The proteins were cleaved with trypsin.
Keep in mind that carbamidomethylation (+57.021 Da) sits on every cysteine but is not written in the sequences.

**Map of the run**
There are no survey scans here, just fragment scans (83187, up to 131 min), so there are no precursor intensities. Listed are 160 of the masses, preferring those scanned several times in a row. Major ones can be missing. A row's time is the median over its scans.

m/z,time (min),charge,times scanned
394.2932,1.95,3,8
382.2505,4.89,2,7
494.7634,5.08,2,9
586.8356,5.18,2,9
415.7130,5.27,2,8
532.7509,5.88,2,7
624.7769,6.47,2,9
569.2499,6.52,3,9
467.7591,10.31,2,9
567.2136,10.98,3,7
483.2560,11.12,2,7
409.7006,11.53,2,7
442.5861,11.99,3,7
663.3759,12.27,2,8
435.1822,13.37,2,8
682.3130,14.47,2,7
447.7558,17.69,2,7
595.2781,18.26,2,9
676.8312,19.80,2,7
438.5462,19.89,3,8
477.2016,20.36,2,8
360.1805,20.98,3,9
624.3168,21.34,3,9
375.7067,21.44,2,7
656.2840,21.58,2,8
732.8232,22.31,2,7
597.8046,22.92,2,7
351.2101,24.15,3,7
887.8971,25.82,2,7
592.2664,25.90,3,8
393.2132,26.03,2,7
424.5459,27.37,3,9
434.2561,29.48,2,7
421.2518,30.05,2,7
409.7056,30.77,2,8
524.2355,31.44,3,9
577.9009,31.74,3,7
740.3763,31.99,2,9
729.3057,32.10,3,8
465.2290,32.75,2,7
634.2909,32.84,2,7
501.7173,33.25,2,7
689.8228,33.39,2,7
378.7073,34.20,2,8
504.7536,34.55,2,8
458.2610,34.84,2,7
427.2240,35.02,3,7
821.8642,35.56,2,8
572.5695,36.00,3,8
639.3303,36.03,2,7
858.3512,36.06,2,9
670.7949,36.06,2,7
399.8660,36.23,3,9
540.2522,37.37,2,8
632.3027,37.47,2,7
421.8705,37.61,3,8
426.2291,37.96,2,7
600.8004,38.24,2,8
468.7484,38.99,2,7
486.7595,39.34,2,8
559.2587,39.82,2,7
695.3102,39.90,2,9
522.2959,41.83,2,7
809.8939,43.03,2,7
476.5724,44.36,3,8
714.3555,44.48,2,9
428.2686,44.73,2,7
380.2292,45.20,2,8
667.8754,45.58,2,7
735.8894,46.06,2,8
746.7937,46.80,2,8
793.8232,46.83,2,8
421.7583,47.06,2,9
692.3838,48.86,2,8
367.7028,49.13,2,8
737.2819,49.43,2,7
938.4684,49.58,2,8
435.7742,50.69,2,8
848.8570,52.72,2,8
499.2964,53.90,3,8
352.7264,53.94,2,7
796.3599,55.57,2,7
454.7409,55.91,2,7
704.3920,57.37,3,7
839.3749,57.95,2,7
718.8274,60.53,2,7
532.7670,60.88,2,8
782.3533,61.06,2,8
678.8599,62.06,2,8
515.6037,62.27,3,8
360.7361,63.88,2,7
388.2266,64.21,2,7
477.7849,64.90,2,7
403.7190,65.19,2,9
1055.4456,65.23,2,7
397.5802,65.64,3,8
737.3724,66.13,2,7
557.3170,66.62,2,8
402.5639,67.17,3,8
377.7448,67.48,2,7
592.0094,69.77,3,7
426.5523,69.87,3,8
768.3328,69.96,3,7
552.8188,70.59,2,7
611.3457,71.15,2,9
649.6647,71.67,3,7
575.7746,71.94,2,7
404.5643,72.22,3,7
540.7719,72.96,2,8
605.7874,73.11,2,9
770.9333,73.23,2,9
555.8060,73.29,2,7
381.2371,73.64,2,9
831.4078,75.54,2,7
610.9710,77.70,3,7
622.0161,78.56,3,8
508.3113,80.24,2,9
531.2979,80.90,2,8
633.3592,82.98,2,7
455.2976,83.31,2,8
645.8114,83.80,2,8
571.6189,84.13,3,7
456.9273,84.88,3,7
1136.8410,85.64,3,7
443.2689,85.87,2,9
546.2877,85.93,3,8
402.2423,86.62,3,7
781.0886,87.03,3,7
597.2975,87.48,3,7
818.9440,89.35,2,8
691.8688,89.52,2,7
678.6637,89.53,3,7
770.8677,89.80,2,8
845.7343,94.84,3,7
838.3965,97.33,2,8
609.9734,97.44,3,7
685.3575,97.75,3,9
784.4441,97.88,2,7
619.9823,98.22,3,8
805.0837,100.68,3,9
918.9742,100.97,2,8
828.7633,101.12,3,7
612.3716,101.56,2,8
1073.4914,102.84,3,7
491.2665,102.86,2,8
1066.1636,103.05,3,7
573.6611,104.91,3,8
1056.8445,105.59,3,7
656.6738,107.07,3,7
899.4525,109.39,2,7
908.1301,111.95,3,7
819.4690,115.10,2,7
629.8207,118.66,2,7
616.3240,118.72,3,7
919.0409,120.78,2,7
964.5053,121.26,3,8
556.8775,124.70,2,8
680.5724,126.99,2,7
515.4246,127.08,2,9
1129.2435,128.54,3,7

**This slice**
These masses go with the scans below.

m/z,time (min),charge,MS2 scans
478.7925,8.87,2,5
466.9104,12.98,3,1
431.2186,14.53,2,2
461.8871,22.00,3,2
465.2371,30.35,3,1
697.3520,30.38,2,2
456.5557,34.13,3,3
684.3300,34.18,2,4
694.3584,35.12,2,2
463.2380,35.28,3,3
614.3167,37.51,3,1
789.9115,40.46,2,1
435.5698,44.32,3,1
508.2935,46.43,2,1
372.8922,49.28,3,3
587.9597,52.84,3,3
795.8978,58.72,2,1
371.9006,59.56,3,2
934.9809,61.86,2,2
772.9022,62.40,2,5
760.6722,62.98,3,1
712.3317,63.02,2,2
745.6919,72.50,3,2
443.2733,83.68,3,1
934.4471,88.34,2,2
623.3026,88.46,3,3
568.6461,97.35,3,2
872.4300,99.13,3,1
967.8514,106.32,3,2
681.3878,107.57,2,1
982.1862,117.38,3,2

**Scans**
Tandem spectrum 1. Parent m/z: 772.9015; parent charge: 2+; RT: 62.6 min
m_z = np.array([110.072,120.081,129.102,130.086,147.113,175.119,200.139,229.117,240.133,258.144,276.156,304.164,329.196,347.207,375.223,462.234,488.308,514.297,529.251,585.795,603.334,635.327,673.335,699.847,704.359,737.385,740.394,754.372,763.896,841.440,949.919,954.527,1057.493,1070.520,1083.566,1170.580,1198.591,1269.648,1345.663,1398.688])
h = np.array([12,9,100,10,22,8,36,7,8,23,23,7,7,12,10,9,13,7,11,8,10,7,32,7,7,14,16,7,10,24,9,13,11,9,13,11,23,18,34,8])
Assigned peaks: [(147.113, "y1 +K"), (276.156, "y2 +E"), (375.223, "y3 +V"), (488.308, "y4 +L"), (603.334, "y5 +D"), (740.394, "y6 +H"), (841.440, "y7 +T"), (954.527, "y8 +L"), (1083.566, "y9 +E"), (1198.591, "y10 +D"), (1345.663, "y11 +F"), (673.335, "y11++"), (737.385, "y12++ +K"), (200.139, "b2 +AK"), (347.207, "b3 +F"), (462.234, "b4 +D"), (704.359, "b6 +EL"), (1057.493, "b9 +THD"), (529.251, "b9++"), (1170.580, "b10 +L"), (585.795, "b10++"), (1269.648, "b11 +V"), (635.327, "b11++"), (1398.688, "b12 +E"), (699.847, "b12++"), (129.102, "y1-H2O"), (130.086, "y1-NH3"), (258.144, "y2-H2O"), (329.196, "b3-H2O"), (763.896, "precursor-H2O++"), (229.117, "int(DL)"), (110.072, "immonium H"), (120.081, "immonium F")]
Peptide: AKFDELTHDLVEK
Est. probability: 99%

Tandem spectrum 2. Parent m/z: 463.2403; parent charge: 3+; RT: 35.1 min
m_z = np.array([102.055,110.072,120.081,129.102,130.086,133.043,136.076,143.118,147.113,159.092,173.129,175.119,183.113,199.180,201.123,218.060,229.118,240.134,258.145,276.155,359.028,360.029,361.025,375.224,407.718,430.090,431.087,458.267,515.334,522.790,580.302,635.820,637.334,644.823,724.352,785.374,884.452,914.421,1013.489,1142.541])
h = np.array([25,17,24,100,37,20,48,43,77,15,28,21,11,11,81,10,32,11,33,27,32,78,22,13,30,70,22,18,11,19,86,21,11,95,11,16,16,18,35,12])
Assigned peaks: [(147.113, "y1 +K"), (276.155, "y2 +E"), (375.224, "y3 +V"), (458.267, "y8++"), (522.790, "y9++ +E"), (580.302, "y10++ +D"), (644.823, "y11++ +E"), (229.118, "b2 +VE"), (914.421, "b8"), (1013.489, "b9 +V"), (129.102, "y1-H2O"), (130.086, "y1-NH3"), (258.145, "y2-H2O"), (635.820, "y11-H2O++"), (201.123, "a2"), (102.055, "immonium E")]
Peptide: VEDEVRDAVVEK
Est. probability: 99%

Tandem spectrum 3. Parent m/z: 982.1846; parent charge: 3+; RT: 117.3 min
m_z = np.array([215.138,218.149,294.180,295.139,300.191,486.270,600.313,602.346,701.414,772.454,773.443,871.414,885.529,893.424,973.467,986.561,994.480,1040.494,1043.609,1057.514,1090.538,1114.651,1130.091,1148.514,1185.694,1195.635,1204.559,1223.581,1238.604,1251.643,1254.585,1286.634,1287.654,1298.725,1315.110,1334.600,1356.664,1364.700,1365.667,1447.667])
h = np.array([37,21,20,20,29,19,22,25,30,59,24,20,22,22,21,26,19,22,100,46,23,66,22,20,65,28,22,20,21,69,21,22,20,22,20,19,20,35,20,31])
Assigned peaks: [(218.149, "y2 +AK"), (602.346, "y6"), (701.414, "y7 +V"), (772.454, "y8 +A"), (885.529, "y9 +L"), (1043.609, "y11 +GT"), (1114.651, "y12 +A"), (1185.694, "y13 +A"), (300.191, "b3 +TVV"), (486.270, "b4 +W"), (600.313, "b5 +N"), (1057.514, "b10"), (1447.667, "b13 +FEN"), (1040.494, "b10-NH3"), (215.138, "int(TL)")]
Peptide: TVVWNGPM[+15.9949]GVFENPTLAAGTLAVAEALAK at M+1
Est. probability: 90%
Other possibilities: TVVWNGP[+15.9949]MGVFENPTLAAGTLAVAEALAK at M+1 [5%]
Localization is not certain.

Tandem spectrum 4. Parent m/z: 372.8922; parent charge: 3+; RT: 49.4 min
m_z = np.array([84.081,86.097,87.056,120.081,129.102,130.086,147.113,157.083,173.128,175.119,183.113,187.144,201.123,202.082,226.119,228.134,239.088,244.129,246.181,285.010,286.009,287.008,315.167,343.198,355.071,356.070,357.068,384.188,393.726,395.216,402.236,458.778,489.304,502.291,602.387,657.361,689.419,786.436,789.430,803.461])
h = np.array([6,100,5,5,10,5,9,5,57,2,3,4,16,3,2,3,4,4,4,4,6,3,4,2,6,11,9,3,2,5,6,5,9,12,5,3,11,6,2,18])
Assigned peaks: [(147.113, "y1 +K"), (246.181, "y2 +V"), (489.304, "y4 +DK"), (602.387, "y5 +I"), (689.419, "y6 +S"), (803.461, "y7 +N"), (402.236, "y7++"), (458.778, "y8++ +L"), (502.291, "y9++ +S"), (201.123, "b2 +IS"), (129.102, "y1-H2O"), (130.086, "y1-NH3"), (786.436, "y7-NH3"), (183.113, "b2-H2O"), (173.128, "a2"), (202.082, "int(NS)"), (228.134, "int(LN)"), (244.129, "int(DK)"), (315.167, "int(SLN)"), (343.198, "int(DKV)"), (84.081, "immonium K-NH3"), (86.097, "immonium L/I"), (87.056, "immonium N")]
Peptide: ISLNSIDKVK
Est. probability: 99%

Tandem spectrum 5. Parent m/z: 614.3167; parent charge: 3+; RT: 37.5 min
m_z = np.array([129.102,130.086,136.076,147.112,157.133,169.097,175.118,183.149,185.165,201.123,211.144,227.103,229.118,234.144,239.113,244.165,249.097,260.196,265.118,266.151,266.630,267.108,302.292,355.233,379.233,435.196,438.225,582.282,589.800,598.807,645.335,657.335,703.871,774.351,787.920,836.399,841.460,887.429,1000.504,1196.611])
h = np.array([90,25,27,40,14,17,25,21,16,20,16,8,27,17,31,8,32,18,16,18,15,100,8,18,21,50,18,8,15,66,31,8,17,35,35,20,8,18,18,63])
Assigned peaks: [(147.112, "y1 +K"), (234.144, "y2 +S"), (841.460, "y7"), (1196.611, "y10 +PEE"), (598.807, "y10++"), (703.871, "y12++ +PI"), (787.920, "y14++ +PA"), (267.108, "b2 +HE"), (435.196, "b4 +PA"), (266.630, "b5++ +P"), (645.335, "b6 +I"), (129.102, "y1-H2O"), (130.086, "y1-NH3"), (589.800, "y10-H2O++"), (249.097, "b2-H2O"), (239.113, "a2"), (169.097, "int(PA)"), (183.149, "int(PI-CO)"), (211.144, "int(PI)"), (227.103, "int(EP)"), (266.151, "int(PAP)"), (379.233, "int(PAPI)")]
Peptide: HEPAPIPEEGKWVHSK
Est. probability: 90%

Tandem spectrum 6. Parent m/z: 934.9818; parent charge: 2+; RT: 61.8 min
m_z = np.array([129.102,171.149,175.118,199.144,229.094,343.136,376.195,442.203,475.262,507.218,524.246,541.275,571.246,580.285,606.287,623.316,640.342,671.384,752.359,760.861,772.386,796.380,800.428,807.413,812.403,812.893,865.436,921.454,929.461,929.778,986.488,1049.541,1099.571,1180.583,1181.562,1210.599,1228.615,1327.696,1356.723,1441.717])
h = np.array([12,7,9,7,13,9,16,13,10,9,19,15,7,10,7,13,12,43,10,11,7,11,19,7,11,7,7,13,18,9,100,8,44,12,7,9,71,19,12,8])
Assigned peaks: [(175.118, "y1 +R"), (376.195, "y3 +NS"), (475.262, "y4 +V"), (671.384, "y6 +PV"), (800.428, "y7 +E"), (929.461, "y8 +E"), (986.488, "y9 +G"), (1099.571, "y10 +I"), (1228.615, "y11 +E"), (1327.696, "y12 +V"), (1441.717, "y13 +N"), (199.144, "b2 +VV"), (541.275, "b5 +NNN"), (640.342, "b6 +V"), (1210.599, "y11-H2O"), (524.246, "b5-NH3"), (623.316, "b6-NH3"), (752.359, "b7-NH3"), (865.436, "b8-NH3"), (171.149, "a2"), (229.094, "int(NN)"), (343.136, "int(NNN)"), (442.203, "int(VNNN)")]
Peptide: VVNNNVEIGEEPVVNSR at M+1
Est. probability: 99%

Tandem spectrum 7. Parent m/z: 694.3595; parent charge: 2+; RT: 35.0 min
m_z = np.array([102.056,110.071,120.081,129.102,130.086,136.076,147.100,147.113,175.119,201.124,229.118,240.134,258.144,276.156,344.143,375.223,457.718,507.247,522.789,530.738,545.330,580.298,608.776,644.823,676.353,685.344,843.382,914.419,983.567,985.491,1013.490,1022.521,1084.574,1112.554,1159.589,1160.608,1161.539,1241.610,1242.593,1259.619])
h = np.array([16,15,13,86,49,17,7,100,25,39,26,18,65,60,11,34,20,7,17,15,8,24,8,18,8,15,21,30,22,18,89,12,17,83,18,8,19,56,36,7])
Same neutral mass as scan 2, in a different charge state and at about the same time. Recurring here: that scan's b8, b9, y1, y2, y3, y9++, y10++ and y11++.
Assigned peaks: [(147.113, "y1 +K"), (276.156, "y2 +E"), (375.223, "y3 +V"), (545.330, "y5 +AV"), (522.789, "y9++"), (1159.589, "y10 +D"), (580.298, "y10++"), (644.823, "y11++ +E"), (229.118, "b2 +VE"), (344.143, "b3 +D"), (843.382, "b7"), (914.419, "b8 +A"), (457.718, "b8++"), (1013.490, "b9 +V"), (507.247, "b9++"), (1112.554, "b10 +V"), (1241.610, "b11 +E"), (129.102, "y1-H2O"), (130.086, "y1-NH3"), (258.144, "y2-H2O"), (201.124, "a2"), (985.491, "a9"), (685.344, "precursor-H2O++"), (102.056, "immonium E")]
Peptide: VEDEVRDAVVEK
Est. probability: 99%

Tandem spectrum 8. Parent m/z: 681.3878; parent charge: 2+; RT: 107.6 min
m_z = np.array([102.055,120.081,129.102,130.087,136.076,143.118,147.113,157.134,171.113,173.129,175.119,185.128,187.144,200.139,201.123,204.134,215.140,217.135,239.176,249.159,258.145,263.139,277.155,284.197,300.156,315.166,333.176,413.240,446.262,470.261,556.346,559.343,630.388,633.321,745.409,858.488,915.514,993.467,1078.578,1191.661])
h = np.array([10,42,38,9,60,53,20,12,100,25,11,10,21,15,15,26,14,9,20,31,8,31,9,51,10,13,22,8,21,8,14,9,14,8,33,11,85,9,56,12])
Assigned peaks: [(147.113, "y1 +K"), (204.134, "y2 +G"), (333.176, "y3 +E"), (446.262, "y4 +I"), (559.343, "y5 +L"), (630.388, "y6 +A"), (745.409, "y7 +D"), (858.488, "y8 +I"), (915.514, "y9 +G"), (1078.578, "y10 +Y"), (1191.661, "y11 +L"), (171.113, "b2 +VA"), (284.197, "b3 +L"), (129.102, "y1-H2O"), (130.087, "y1-NH3"), (315.166, "y3-H2O"), (143.118, "a2"), (157.134, "int(AL-CO)"), (185.128, "int(AL)"), (249.159, "int(LY-CO)"), (277.155, "int(LY)"), (300.156, "int(IDA)"), (413.240, "int(IDAL)"), (102.055, "immonium E"), (136.076, "immonium Y")]
Peptide: VALYGIDALIEGK
Est. probability: 99%

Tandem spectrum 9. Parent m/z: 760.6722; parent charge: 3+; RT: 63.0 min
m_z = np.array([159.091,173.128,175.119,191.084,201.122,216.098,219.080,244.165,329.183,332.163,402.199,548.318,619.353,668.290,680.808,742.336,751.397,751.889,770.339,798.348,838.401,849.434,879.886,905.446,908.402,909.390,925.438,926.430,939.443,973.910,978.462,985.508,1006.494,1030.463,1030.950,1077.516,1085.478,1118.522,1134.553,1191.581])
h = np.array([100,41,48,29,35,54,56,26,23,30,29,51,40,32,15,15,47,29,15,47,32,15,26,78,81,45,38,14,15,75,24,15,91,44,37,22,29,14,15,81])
Assigned peaks: [(175.119, "y1 +R"), (798.348, "y13++"), (879.886, "y14++ +Y"), (908.402, "y15++ +G"), (973.910, "y16++ +M"), (1030.463, "y17++ +I"), (219.080, "b2 +SM"), (332.163, "b3 +I"), (191.084, "a2")]
Peptide: SMIMGYGHDDRVCAYPSYR at M+2
Est. probability: 90%

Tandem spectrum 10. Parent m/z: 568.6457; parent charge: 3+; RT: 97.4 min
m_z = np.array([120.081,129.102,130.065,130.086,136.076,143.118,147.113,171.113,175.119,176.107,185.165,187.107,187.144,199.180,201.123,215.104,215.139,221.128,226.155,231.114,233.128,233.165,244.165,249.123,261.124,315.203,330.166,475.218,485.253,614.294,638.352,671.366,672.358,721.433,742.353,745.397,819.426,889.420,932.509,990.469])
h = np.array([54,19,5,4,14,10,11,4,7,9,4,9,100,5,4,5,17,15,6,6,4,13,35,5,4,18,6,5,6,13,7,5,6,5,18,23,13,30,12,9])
Assigned peaks: [(147.113, "y1 +K"), (244.165, "y2 +P"), (315.203, "y3 +A"), (672.358, "y6 +DEI"), (819.426, "y7 +F"), (932.509, "y8 +L"), (638.352, "y11++ +TNK"), (745.397, "y13++ +DV"), (215.139, "b2 +TI"), (330.166, "b3 +D"), (129.102, "y1-H2O"), (130.086, "y1-NH3"), (226.155, "y2-H2O"), (187.144, "a2"), (187.107, "int(DV-CO)"), (201.123, "int(VT)"), (215.104, "int(DV)"), (120.081, "immonium F")]
Peptide: TIDVTNKLFDEIAPK
Est. probability: 99%

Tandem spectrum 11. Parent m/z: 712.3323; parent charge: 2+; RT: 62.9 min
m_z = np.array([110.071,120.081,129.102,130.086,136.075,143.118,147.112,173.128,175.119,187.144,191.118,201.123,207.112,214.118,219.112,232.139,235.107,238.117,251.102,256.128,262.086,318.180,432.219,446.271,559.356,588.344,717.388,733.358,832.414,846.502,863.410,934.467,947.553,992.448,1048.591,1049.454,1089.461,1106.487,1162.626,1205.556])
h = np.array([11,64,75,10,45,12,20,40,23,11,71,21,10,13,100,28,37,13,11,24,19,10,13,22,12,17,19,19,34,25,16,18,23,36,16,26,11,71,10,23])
Assigned peaks: [(588.344, "y5"), (717.388, "y6 +E"), (832.414, "y7 +D"), (992.448, "y8 +C"), (1106.487, "y9 +N"), (1205.556, "y10 +V"), (219.112, "b2 +AF"), (318.180, "b3 +V"), (432.219, "b4 +N"), (1089.461, "y9-NH3"), (191.118, "a2"), (214.118, "int(VN)"), (120.081, "immonium F")]
Peptide: AFVNCDENSRLV
Est. probability: 99%

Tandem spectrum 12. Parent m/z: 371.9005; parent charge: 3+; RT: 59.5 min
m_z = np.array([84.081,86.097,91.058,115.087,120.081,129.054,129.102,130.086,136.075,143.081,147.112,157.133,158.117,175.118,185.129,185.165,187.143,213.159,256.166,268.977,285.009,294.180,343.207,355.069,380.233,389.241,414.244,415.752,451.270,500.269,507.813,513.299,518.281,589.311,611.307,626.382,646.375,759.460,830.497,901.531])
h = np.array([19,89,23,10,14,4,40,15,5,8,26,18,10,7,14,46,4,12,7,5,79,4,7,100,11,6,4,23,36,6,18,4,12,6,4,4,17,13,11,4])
Assigned peaks: [(147.112, "y1 +K"), (389.241, "y3 +LE"), (518.281, "y4 +E"), (646.375, "y5 +K"), (759.460, "y6 +L"), (380.233, "y6++"), (830.497, "y7 +A"), (415.752, "y7++"), (901.531, "y8 +A"), (451.270, "y8++"), (507.813, "y9++ +L"), (213.159, "b2 +VL"), (129.102, "y1-H2O"), (130.086, "y1-NH3"), (500.269, "y4-H2O"), (185.165, "a2"), (115.087, "int(AA-CO)"), (143.081, "int(AA)"), (157.133, "int(LA-CO)"), (185.129, "int(LA)"), (256.166, "int(LAA)"), (84.081, "immonium K-NH3"), (86.097, "immonium L/I")]
Peptide: VLAALKELEK
Est. probability: 99%

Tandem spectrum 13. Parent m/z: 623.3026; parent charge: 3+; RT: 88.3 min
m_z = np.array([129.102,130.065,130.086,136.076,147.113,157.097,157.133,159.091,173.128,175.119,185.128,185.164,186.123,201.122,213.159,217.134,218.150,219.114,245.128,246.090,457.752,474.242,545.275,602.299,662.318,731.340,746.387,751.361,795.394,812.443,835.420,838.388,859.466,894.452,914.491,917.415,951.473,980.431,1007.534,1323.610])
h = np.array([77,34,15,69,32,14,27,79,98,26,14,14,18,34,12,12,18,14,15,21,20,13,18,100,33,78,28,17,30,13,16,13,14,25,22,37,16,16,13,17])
Assigned peaks: [(175.119, "y1 +R"), (474.242, "y4 +QNG"), (545.275, "y5 +A"), (602.299, "y6 +G"), (731.340, "y7 +E"), (917.415, "y8 +W"), (201.122, "b2 +SI"), (838.388, "b6"), (951.473, "b7 +L"), (1323.610, "b10 +WEG"), (662.318, "b10++"), (173.128, "a2"), (136.076, "immonium Y"), (159.091, "immonium W")]
Peptide: SIKYWCLWEGAQNGR
Est. probability: 99%

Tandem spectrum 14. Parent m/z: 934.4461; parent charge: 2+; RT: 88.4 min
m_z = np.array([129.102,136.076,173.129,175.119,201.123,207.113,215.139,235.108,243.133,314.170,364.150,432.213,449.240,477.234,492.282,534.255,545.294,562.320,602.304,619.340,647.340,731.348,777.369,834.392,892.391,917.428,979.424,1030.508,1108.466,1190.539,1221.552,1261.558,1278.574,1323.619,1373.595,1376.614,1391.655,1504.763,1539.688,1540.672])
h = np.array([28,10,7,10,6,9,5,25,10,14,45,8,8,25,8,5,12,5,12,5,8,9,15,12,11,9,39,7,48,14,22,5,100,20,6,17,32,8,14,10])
Same neutral mass as scan 13, at another charge and at about the same time. Recurring here: scan 13's b2, b10, y1, y6, y7 and y8.
Assigned peaks: [(175.119, "y1 +R"), (602.304, "y6"), (731.348, "y7 +E"), (917.428, "y8 +W"), (1030.508, "y9 +L"), (1190.539, "y10 +C"), (1376.614, "y11 +W"), (1539.688, "y12 +Y"), (834.392, "y13++ +K"), (201.123, "b2 +SI"), (492.282, "b4 +KY"), (1323.619, "b10"), (173.129, "a2"), (136.076, "immonium Y")]
Peptide: SIKYWCLWEGAQNGR
Est. probability: 99%

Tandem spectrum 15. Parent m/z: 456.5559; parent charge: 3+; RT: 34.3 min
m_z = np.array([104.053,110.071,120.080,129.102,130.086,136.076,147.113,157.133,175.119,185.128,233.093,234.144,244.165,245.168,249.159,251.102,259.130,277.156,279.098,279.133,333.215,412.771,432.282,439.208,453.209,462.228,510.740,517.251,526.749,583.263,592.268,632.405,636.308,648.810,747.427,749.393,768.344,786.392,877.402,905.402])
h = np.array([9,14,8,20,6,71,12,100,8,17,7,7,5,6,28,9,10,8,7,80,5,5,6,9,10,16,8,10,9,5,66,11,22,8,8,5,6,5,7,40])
Assigned peaks: [(279.133, "y2 +PY"), (786.392, "y6"), (462.228, "y7++ +H"), (526.749, "y8++ +E"), (592.268, "y9++ +M"), (648.810, "y10++ +I"), (185.128, "b2 +AI"), (583.263, "y9-H2O++"), (157.133, "a2"), (104.053, "immonium M"), (110.071, "immonium H"), (136.076, "immonium Y")]
Peptide: AIMEHVRDHPY
Est. probability: 99%

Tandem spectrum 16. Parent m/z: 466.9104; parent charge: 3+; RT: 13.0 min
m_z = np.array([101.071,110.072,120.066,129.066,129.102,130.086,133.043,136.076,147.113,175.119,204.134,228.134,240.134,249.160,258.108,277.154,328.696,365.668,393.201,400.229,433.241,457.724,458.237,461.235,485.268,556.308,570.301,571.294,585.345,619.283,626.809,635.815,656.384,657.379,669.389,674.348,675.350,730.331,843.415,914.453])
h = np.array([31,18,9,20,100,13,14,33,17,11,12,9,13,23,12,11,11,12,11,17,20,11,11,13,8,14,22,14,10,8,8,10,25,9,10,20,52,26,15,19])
Assigned peaks: [(147.113, "y1 +K"), (204.134, "y2 +G"), (433.241, "y5 +GAT"), (570.301, "y6 +H"), (730.331, "y7 +C"), (365.668, "y7++"), (843.415, "y8 +I"), (914.453, "y9 +A"), (571.294, "y12++ +GAV"), (635.815, "y13++ +E"), (485.268, "b5"), (556.308, "b6 +A"), (669.389, "b7 +I"), (626.809, "b13++"), (129.102, "y1-H2O"), (130.086, "y1-NH3"), (240.134, "b2-H2O"), (461.235, "precursor-NH3+++"), (228.134, "int(GAV)"), (258.108, "int(EGA)"), (110.072, "immonium H"), (133.043, "immonium C(cam)")]
Peptide: KEGAVAICHGATGK
Est. probability: 99%

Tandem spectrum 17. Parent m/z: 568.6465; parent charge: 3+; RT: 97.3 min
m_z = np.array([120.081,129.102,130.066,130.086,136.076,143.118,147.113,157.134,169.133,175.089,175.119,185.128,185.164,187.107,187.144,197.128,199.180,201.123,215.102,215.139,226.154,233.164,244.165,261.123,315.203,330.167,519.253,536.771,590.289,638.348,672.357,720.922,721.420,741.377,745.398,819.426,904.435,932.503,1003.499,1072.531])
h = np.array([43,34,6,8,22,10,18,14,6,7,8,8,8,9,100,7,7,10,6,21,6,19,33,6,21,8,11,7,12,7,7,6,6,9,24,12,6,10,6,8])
The same precursor as scan 10 and at about the same time. Shared peaks include that scan's y1, y2, y3, y6, y7, y8, y11++ and y13++.
Assigned peaks: [(147.113, "y1 +K"), (244.165, "y2 +P"), (315.203, "y3 +A"), (672.357, "y6 +DEI"), (819.426, "y7 +F"), (932.503, "y8 +L"), (638.348, "y11++ +TNK"), (745.398, "y13++ +DV"), (215.139, "b2 +TI"), (330.167, "b3 +D"), (129.102, "y1-H2O"), (130.086, "y1-NH3"), (226.154, "y2-H2O"), (197.128, "b2-H2O"), (187.144, "a2"), (157.134, "int(IA-CO)"), (185.128, "int(IA)"), (187.107, "int(DV-CO)"), (201.123, "int(VT)"), (215.102, "int(DV)"), (120.081, "immonium F")]
Peptide: TIDVTNKLFDEIAPK
Est. probability: 99%

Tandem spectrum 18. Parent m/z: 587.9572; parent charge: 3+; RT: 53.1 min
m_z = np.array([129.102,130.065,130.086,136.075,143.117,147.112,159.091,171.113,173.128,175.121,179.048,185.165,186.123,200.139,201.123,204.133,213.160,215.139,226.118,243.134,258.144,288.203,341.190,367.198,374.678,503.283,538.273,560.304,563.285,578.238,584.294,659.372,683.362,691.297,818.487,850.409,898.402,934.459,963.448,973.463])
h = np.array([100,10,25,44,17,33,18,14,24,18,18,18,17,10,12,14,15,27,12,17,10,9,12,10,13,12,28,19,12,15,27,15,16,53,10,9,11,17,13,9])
Assigned peaks: [(147.112, "y1 +K"), (204.133, "y2 +G"), (341.190, "y3 +H"), (584.294, "y5 +GW"), (683.362, "y6 +V"), (186.123, "b2 +GK"), (129.102, "y1-H2O"), (130.086, "y1-NH3"), (226.118, "b3-NH3"), (159.091, "immonium W")]
Peptide: GKGVSFMENQVGWHGK at M+1
Est. probability: 90%

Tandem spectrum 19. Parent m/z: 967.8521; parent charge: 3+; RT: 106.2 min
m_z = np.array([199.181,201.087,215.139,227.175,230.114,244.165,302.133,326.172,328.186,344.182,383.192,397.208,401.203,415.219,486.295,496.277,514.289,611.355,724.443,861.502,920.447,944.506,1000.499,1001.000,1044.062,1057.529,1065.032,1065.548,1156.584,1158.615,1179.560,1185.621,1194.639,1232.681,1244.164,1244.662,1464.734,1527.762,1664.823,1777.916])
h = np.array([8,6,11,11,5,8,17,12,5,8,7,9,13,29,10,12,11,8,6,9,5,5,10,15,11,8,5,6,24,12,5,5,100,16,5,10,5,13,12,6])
Assigned peaks: [(944.506, "y8"), (1156.584, "y10 +PD"), (1527.762, "y15"), (1664.823, "y16 +H"), (1777.916, "y17 +L"), (1044.062, "y20++ +PIV"), (1194.639, "y23++ +PGF"), (1244.164, "y24++ +V"), (215.139, "b2 +LT"), (344.182, "b3 +E"), (415.219, "b4 +A"), (514.289, "b5 +V"), (1185.621, "y23-H2O++"), (326.172, "b3-H2O"), (397.208, "b4-H2O"), (496.277, "b5-H2O"), (486.295, "a5"), (201.087, "int(EA)"), (302.133, "int(TEA)"), (383.192, "int(GIPD)"), (401.203, "int(TEAV)"), (611.355, "int(PGFPIV)"), (1244.662, "y24++ 13C")]
Peptide: LTEAVPGFPIVLHGGSGIPDDQIQEAIK
Est. probability: 90%

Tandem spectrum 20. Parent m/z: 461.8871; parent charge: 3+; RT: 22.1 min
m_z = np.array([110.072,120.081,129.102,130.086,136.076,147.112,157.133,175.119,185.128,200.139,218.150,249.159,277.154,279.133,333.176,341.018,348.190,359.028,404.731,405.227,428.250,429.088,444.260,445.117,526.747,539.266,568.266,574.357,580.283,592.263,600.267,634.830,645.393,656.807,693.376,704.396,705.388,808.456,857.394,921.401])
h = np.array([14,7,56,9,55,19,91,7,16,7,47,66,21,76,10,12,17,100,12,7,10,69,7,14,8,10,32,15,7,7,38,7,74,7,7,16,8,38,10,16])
Relative to scan 15, this peptide measures about 15.99 Da heavier. Shared peaks include scan 15's b2, y2 and y8++. Shifted by that mass, divided by the ion's charge: scan 15's y9++ to 600.267, y10++ to 656.807.
Assigned peaks: [(279.133, "y2 +PY"), (526.747, "y8++"), (600.267, "y9++ +M[+15.9949]"), (656.807, "y10++ +I"), (185.128, "b2 +AI"), (568.266, "y9-CH4SO++"), (157.133, "a2"), (110.072, "immonium H"), (136.076, "immonium Y")]
Peptide: AIM[+15.9949]EHVRDHPY
Est. probability: 90%

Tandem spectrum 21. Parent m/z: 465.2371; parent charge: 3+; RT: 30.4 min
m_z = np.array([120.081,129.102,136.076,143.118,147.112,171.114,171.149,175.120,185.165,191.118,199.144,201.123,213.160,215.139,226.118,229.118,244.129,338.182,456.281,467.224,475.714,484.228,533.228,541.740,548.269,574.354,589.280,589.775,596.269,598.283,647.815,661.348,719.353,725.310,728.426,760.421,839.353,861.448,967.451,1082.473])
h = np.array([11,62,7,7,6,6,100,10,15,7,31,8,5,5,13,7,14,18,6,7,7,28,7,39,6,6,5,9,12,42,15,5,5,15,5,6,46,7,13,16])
Assigned peaks: [(175.120, "y1 +R"), (338.182, "y2 +Y"), (467.224, "y3 +E"), (596.269, "y4 +E"), (725.310, "y5 +E"), (839.353, "y6 +N"), (967.451, "y7 +K"), (484.228, "y7++"), (1082.473, "y8 +D"), (541.740, "y8++"), (598.283, "y9++ +I"), (647.815, "y10++ +V"), (199.144, "b2 +VV"), (475.714, "y7-NH3++"), (533.228, "y8-NH3++"), (589.280, "y9-H2O++"), (589.775, "y9-NH3++"), (171.149, "a2"), (185.165, "int(VI-CO)"), (201.123, "int(ID-CO)"), (213.160, "int(VI)"), (229.118, "int(ID)"), (244.129, "int(DK)"), (456.281, "int(VIDK)"), (136.076, "immonium Y")]
Peptide: VVIDKNEEEYR
Est. probability: 99%

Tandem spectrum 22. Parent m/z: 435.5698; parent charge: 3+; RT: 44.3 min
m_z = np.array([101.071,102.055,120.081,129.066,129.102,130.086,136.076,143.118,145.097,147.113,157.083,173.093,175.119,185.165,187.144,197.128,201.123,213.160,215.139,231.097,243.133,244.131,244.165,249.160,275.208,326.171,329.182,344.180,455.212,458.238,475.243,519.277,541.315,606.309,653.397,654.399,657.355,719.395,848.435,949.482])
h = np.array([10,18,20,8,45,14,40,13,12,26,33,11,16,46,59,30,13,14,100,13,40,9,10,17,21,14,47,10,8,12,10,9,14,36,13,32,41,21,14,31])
Assigned peaks: [(147.113, "y1 +K"), (275.208, "y2 +K"), (519.277, "y4 +ED"), (606.309, "y5 +S"), (719.395, "y6 +I"), (848.435, "y7 +E"), (949.482, "y8 +T"), (475.243, "y8++"), (243.133, "b2 +IE"), (129.102, "y1-H2O"), (130.086, "y1-NH3"), (215.139, "a2"), (326.171, "int(EIT-H2O)"), (344.180, "int(EIT)"), (102.055, "immonium E")]
Peptide: IEITEISEDKK
Est. probability: 50%
Other possibilities: IEITELSEDKK [50%]
Mass alone cannot separate the I and L versions.

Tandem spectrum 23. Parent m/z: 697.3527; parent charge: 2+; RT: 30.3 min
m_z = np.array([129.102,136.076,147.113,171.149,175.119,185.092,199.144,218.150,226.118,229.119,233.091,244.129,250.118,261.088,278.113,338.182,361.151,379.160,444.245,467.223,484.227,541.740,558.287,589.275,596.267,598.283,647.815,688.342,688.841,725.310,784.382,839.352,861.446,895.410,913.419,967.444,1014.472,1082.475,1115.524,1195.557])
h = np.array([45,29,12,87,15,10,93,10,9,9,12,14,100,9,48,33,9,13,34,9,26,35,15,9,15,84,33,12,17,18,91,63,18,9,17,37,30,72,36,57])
The same neutral mass as scan 21, at another charge and at about the same time. The peaks in common include that scan's y5, y6, y7, y7++, y8, y8++, y9++ and y10++.
Assigned peaks: [(175.119, "y1 +R"), (338.182, "y2 +Y"), (467.223, "y3 +E"), (596.267, "y4 +E"), (725.310, "y5 +E"), (839.352, "y6 +N"), (967.444, "y7 +K"), (484.227, "y7++"), (1082.475, "y8 +D"), (541.740, "y8++"), (1195.557, "y9 +I"), (598.283, "y9++"), (647.815, "y10++ +V"), (199.144, "b2 +VV"), (589.275, "y9-H2O++"), (171.149, "a2"), (688.342, "precursor-H2O++"), (688.841, "precursor-NH3++"), (229.119, "int(ID)"), (244.129, "int(DK)"), (136.076, "immonium Y")]
Peptide: VVIDKNEEEYR
Est. probability: 99%

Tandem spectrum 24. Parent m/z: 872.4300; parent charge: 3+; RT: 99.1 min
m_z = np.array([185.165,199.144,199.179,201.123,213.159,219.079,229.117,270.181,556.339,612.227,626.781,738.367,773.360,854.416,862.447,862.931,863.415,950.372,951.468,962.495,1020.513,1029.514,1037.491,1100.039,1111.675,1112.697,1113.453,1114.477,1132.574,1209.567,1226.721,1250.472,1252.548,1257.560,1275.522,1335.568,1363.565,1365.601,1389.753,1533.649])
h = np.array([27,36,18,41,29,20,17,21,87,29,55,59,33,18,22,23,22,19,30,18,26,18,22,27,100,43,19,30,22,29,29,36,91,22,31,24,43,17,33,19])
Assigned peaks: [(1111.675, "y10"), (556.339, "y10++"), (1389.753, "y12 +YD"), (962.495, "y17++"), (1100.039, "y19++ +CD"), (199.144, "b2 +VV"), (270.181, "b3 +A"), (950.372, "b9"), (1113.453, "b10 +Y")]
Peptide: VVAM[+15.9949]CDSNGYIYDPEGIKLDIVK
Est. probability: 90%

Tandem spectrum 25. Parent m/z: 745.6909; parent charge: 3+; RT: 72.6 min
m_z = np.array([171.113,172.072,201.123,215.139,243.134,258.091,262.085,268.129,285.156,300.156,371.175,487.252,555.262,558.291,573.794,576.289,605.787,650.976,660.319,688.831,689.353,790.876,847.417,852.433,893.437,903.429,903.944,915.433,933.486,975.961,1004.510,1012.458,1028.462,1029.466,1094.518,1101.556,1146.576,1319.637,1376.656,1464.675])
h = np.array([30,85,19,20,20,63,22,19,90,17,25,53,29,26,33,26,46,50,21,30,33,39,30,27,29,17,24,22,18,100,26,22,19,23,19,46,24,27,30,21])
Assigned peaks: [(487.252, "y4"), (558.291, "y5 +A"), (1094.518, "y10"), (1319.637, "y13 +PGA"), (660.319, "y13++"), (1376.656, "y14 +G"), (688.831, "y14++"), (790.876, "y16++ +GF"), (847.417, "y17++ +I"), (975.961, "y19++ +PC"), (650.976, "y19+++"), (172.072, "b2 +NG"), (285.156, "b3 +I"), (268.129, "b3-NH3"), (171.113, "int(GI)"), (258.091, "int(PC)"), (371.175, "int(IPC)")]
Peptide: NGIPCIGFGPGAEAQAHAPNEK
Est. probability: 90%

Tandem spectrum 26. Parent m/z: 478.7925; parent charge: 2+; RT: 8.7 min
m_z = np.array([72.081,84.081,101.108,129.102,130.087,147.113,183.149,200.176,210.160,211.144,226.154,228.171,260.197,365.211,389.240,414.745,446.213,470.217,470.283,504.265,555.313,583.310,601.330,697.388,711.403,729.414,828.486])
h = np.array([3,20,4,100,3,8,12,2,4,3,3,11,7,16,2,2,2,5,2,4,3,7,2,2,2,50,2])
Assigned peaks: [(147.113, "y1 +K"), (260.197, "y2 +I"), (389.240, "y3 +E"), (504.265, "y4 +D"), (729.414, "y6 +PK"), (365.211, "y6++"), (828.486, "y7 +V"), (414.745, "y7++"), (228.171, "b2 +KV"), (697.388, "b6"), (129.102, "y1-H2O"), (130.087, "y1-NH3"), (711.403, "y6-H2O"), (210.160, "b2-H2O"), (211.144, "b2-NH3"), (101.108, "a1"), (200.176, "a2"), (470.283, "precursor-NH3++"), (226.154, "int(PK)"), (583.310, "int(PKDEI)"), (72.081, "immonium V"), (84.081, "immonium K-NH3")]
Peptide: KVPKDEIK
Est. probability: 99%

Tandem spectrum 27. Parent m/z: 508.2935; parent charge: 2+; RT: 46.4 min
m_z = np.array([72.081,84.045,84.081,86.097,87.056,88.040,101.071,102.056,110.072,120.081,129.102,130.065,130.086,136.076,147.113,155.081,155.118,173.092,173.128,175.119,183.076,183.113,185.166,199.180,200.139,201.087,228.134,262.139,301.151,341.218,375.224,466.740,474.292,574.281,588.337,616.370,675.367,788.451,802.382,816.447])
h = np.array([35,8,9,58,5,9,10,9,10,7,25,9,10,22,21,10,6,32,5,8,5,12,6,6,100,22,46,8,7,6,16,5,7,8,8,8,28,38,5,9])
Assigned peaks: [(147.113, "y1 +K"), (375.224, "y3 +VE"), (474.292, "y4 +V"), (588.337, "y6 +GG"), (675.367, "y7 +S"), (788.451, "y8 +I"), (228.134, "b2 +NI"), (341.218, "b3 +I"), (129.102, "y1-H2O"), (130.086, "y1-NH3"), (87.056, "a1"), (200.139, "a2"), (301.151, "int(SGGV)"), (72.081, "immonium V"), (84.045, "immonium E-H2O"), (84.081, "immonium K-NH3"), (86.097, "immonium L/I"), (102.056, "immonium E")]
Peptide: NIISGGVVEK
Est. probability: 90%

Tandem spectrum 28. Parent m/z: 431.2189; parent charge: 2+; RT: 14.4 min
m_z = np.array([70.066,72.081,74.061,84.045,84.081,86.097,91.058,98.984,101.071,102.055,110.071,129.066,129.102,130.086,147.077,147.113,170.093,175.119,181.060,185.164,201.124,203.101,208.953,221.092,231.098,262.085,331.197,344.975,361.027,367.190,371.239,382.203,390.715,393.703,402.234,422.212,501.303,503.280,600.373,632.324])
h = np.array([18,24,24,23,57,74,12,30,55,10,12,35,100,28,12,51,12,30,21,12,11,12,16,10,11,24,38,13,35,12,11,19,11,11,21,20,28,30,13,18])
Assigned peaks: [(147.113, "y1 +K"), (503.280, "y4 +DQL"), (632.324, "y5 +E"), (367.190, "y6++ +T"), (129.066, "b2 +GA"), (129.102, "y1-H2O"), (130.086, "y1-NH3"), (393.703, "y7-H2O++"), (101.071, "a2"), (422.212, "precursor-H2O++"), (74.061, "immonium T"), (84.045, "immonium E-H2O"), (84.081, "immonium K-NH3"), (86.097, "immonium L/I"), (102.055, "immonium E")]
Peptide: GATEDQLK
Est. probability: 98%

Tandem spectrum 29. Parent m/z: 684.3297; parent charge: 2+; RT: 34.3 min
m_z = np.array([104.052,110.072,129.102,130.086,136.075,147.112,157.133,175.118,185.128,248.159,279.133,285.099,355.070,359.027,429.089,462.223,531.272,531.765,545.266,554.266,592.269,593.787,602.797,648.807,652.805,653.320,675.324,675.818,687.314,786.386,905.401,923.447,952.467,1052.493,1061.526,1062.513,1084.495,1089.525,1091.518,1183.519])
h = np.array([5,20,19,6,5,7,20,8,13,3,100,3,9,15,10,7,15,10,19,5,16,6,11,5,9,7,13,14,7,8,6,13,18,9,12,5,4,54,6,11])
Same neutral mass as scan 15, in a different charge state and at about the same time. Shared peaks include scan 15's b2, y2, y6, y7++, y9++ and y10++.
Assigned peaks: [(279.133, "y2 +PY"), (687.314, "y5 +RDH"), (786.386, "y6 +V"), (923.447, "y7 +H"), (462.223, "y7++"), (1052.493, "y8 +E"), (1183.519, "y9 +M"), (592.269, "y9++"), (648.807, "y10++ +I"), (185.128, "b2 +AI"), (952.467, "b8"), (1089.525, "b9 +H"), (545.266, "b9++"), (593.787, "b10++ +P"), (157.133, "a2"), (1061.526, "a9"), (675.324, "precursor-H2O++"), (675.818, "precursor-NH3++"), (104.052, "immonium M"), (110.072, "immonium H"), (136.075, "immonium Y")]
Peptide: AIMEHVRDHPY
Est. probability: 99%

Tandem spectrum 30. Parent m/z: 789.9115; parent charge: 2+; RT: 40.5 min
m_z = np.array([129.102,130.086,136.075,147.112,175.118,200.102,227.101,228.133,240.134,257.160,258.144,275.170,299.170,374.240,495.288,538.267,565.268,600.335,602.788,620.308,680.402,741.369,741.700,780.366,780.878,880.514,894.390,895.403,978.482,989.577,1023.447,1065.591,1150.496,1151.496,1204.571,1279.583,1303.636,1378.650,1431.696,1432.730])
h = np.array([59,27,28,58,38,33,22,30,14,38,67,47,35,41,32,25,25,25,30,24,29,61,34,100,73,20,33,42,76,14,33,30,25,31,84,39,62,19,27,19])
Assigned peaks: [(147.112, "y1 +K"), (275.170, "y2 +Q"), (374.240, "y3 +V"), (600.335, "y5 +PE"), (620.308, "b6"), (978.482, "b9 +PFN"), (538.267, "b10++ +P"), (1204.571, "b11 +E"), (602.788, "b11++"), (1303.636, "b12 +V"), (1431.696, "b13 +Q"), (129.102, "y1-H2O"), (130.086, "y1-NH3"), (257.160, "y2-H2O"), (258.144, "y2-NH3"), (227.101, "int(PE)"), (228.133, "int(VQ)"), (136.075, "immonium Y")]
Peptide: YGATARPFNPEVQK at M+1
Est. probability: 90%

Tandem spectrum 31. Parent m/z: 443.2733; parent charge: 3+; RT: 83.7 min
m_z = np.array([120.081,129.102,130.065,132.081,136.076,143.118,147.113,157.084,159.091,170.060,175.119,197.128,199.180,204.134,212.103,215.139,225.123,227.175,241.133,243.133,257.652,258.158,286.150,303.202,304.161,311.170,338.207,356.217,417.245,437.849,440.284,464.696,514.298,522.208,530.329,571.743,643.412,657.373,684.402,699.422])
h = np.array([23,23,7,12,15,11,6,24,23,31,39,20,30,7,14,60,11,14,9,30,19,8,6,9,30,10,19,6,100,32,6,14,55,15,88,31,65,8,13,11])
Assigned peaks: [(147.113, "y1 +K"), (204.134, "y2 +G"), (303.202, "y3 +V"), (417.245, "y4 +N"), (514.298, "y5 +P"), (257.652, "y5++"), (684.402, "y7 +GL"), (699.422, "b7"), (129.102, "y1-H2O"), (311.170, "int(PNV)")]
Peptide: MKLGIVGLPNVGK at M+2
Est. probability: 99%

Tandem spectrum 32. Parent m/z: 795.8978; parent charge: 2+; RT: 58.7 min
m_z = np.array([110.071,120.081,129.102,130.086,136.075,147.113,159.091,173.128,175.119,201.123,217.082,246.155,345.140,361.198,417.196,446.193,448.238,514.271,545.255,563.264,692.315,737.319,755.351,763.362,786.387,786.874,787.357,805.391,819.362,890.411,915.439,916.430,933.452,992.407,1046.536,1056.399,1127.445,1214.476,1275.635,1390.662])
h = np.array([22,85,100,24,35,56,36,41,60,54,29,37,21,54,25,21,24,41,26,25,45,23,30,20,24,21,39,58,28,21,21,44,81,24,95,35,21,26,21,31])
Assigned peaks: [(147.113, "y1 +K"), (448.238, "y4 +DSV"), (563.264, "y5 +D"), (692.315, "y6 +E"), (805.391, "y7 +I"), (933.452, "y8 +Q"), (1046.536, "y9 +I"), (1275.635, "y11 +TQ"), (1390.662, "y12 +D"), (201.123, "b2 +VT"), (417.196, "b4 +DT"), (545.255, "b5 +Q"), (786.387, "b7 +IQ"), (129.102, "y1-H2O"), (130.086, "y1-NH3"), (915.439, "y8-H2O"), (916.430, "y8-NH3"), (173.128, "a2"), (217.082, "int(TD)"), (345.140, "int(DTQ)")]
Peptide: VTDTQIQIEDDSVK
Est. probability: 99%

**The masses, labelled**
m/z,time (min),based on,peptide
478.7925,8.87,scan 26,KVPKDEIK
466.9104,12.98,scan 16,KEGAVAICHGATGK
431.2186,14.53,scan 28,GATEDQLK
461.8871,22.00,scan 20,AIM[+15.9949]EHVRDHPY
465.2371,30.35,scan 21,VVIDKNEEEYR
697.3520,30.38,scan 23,VVIDKNEEEYR
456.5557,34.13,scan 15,AIMEHVRDHPY
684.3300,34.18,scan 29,AIMEHVRDHPY
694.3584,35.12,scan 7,VEDEVRDAVVEK
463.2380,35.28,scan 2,VEDEVRDAVVEK
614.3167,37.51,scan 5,HEPAPIPEEGKWVHSK
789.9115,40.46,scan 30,YGATARPFNPEVQK at M+1
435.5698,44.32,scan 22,IEITEISEDKK (I or L uncertain)
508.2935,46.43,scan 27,NIISGGVVEK
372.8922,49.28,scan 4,ISLNSIDKVK
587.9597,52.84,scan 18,GKGVSFMENQVGWHGK at M+1
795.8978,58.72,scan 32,VTDTQIQIEDDSVK
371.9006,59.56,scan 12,VLAALKELEK
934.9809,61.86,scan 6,VVNNNVEIGEEPVVNSR at M+1
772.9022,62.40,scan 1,AKFDELTHDLVEK
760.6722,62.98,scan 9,SMIMGYGHDDRVCAYPSYR at M+2
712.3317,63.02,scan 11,AFVNCDENSRLV
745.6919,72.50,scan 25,NGIPCIGFGPGAEAQAHAPNEK
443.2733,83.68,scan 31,MKLGIVGLPNVGK at M+2
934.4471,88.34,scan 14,SIKYWCLWEGAQNGR
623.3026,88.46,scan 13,SIKYWCLWEGAQNGR
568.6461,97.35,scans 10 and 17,TIDVTNKLFDEIAPK
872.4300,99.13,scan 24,VVAM[+15.9949]CDSNGYIYDPEGIKLDIVK
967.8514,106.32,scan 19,LTEAVPGFPIVLHGGSGIPDDQIQEAIK
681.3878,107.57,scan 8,VALYGIDALIEGK
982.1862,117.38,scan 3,TVVWNGPM[+15.9949]GVFENPTLAAGTLAVAEALAK at M+1 (site uncertain)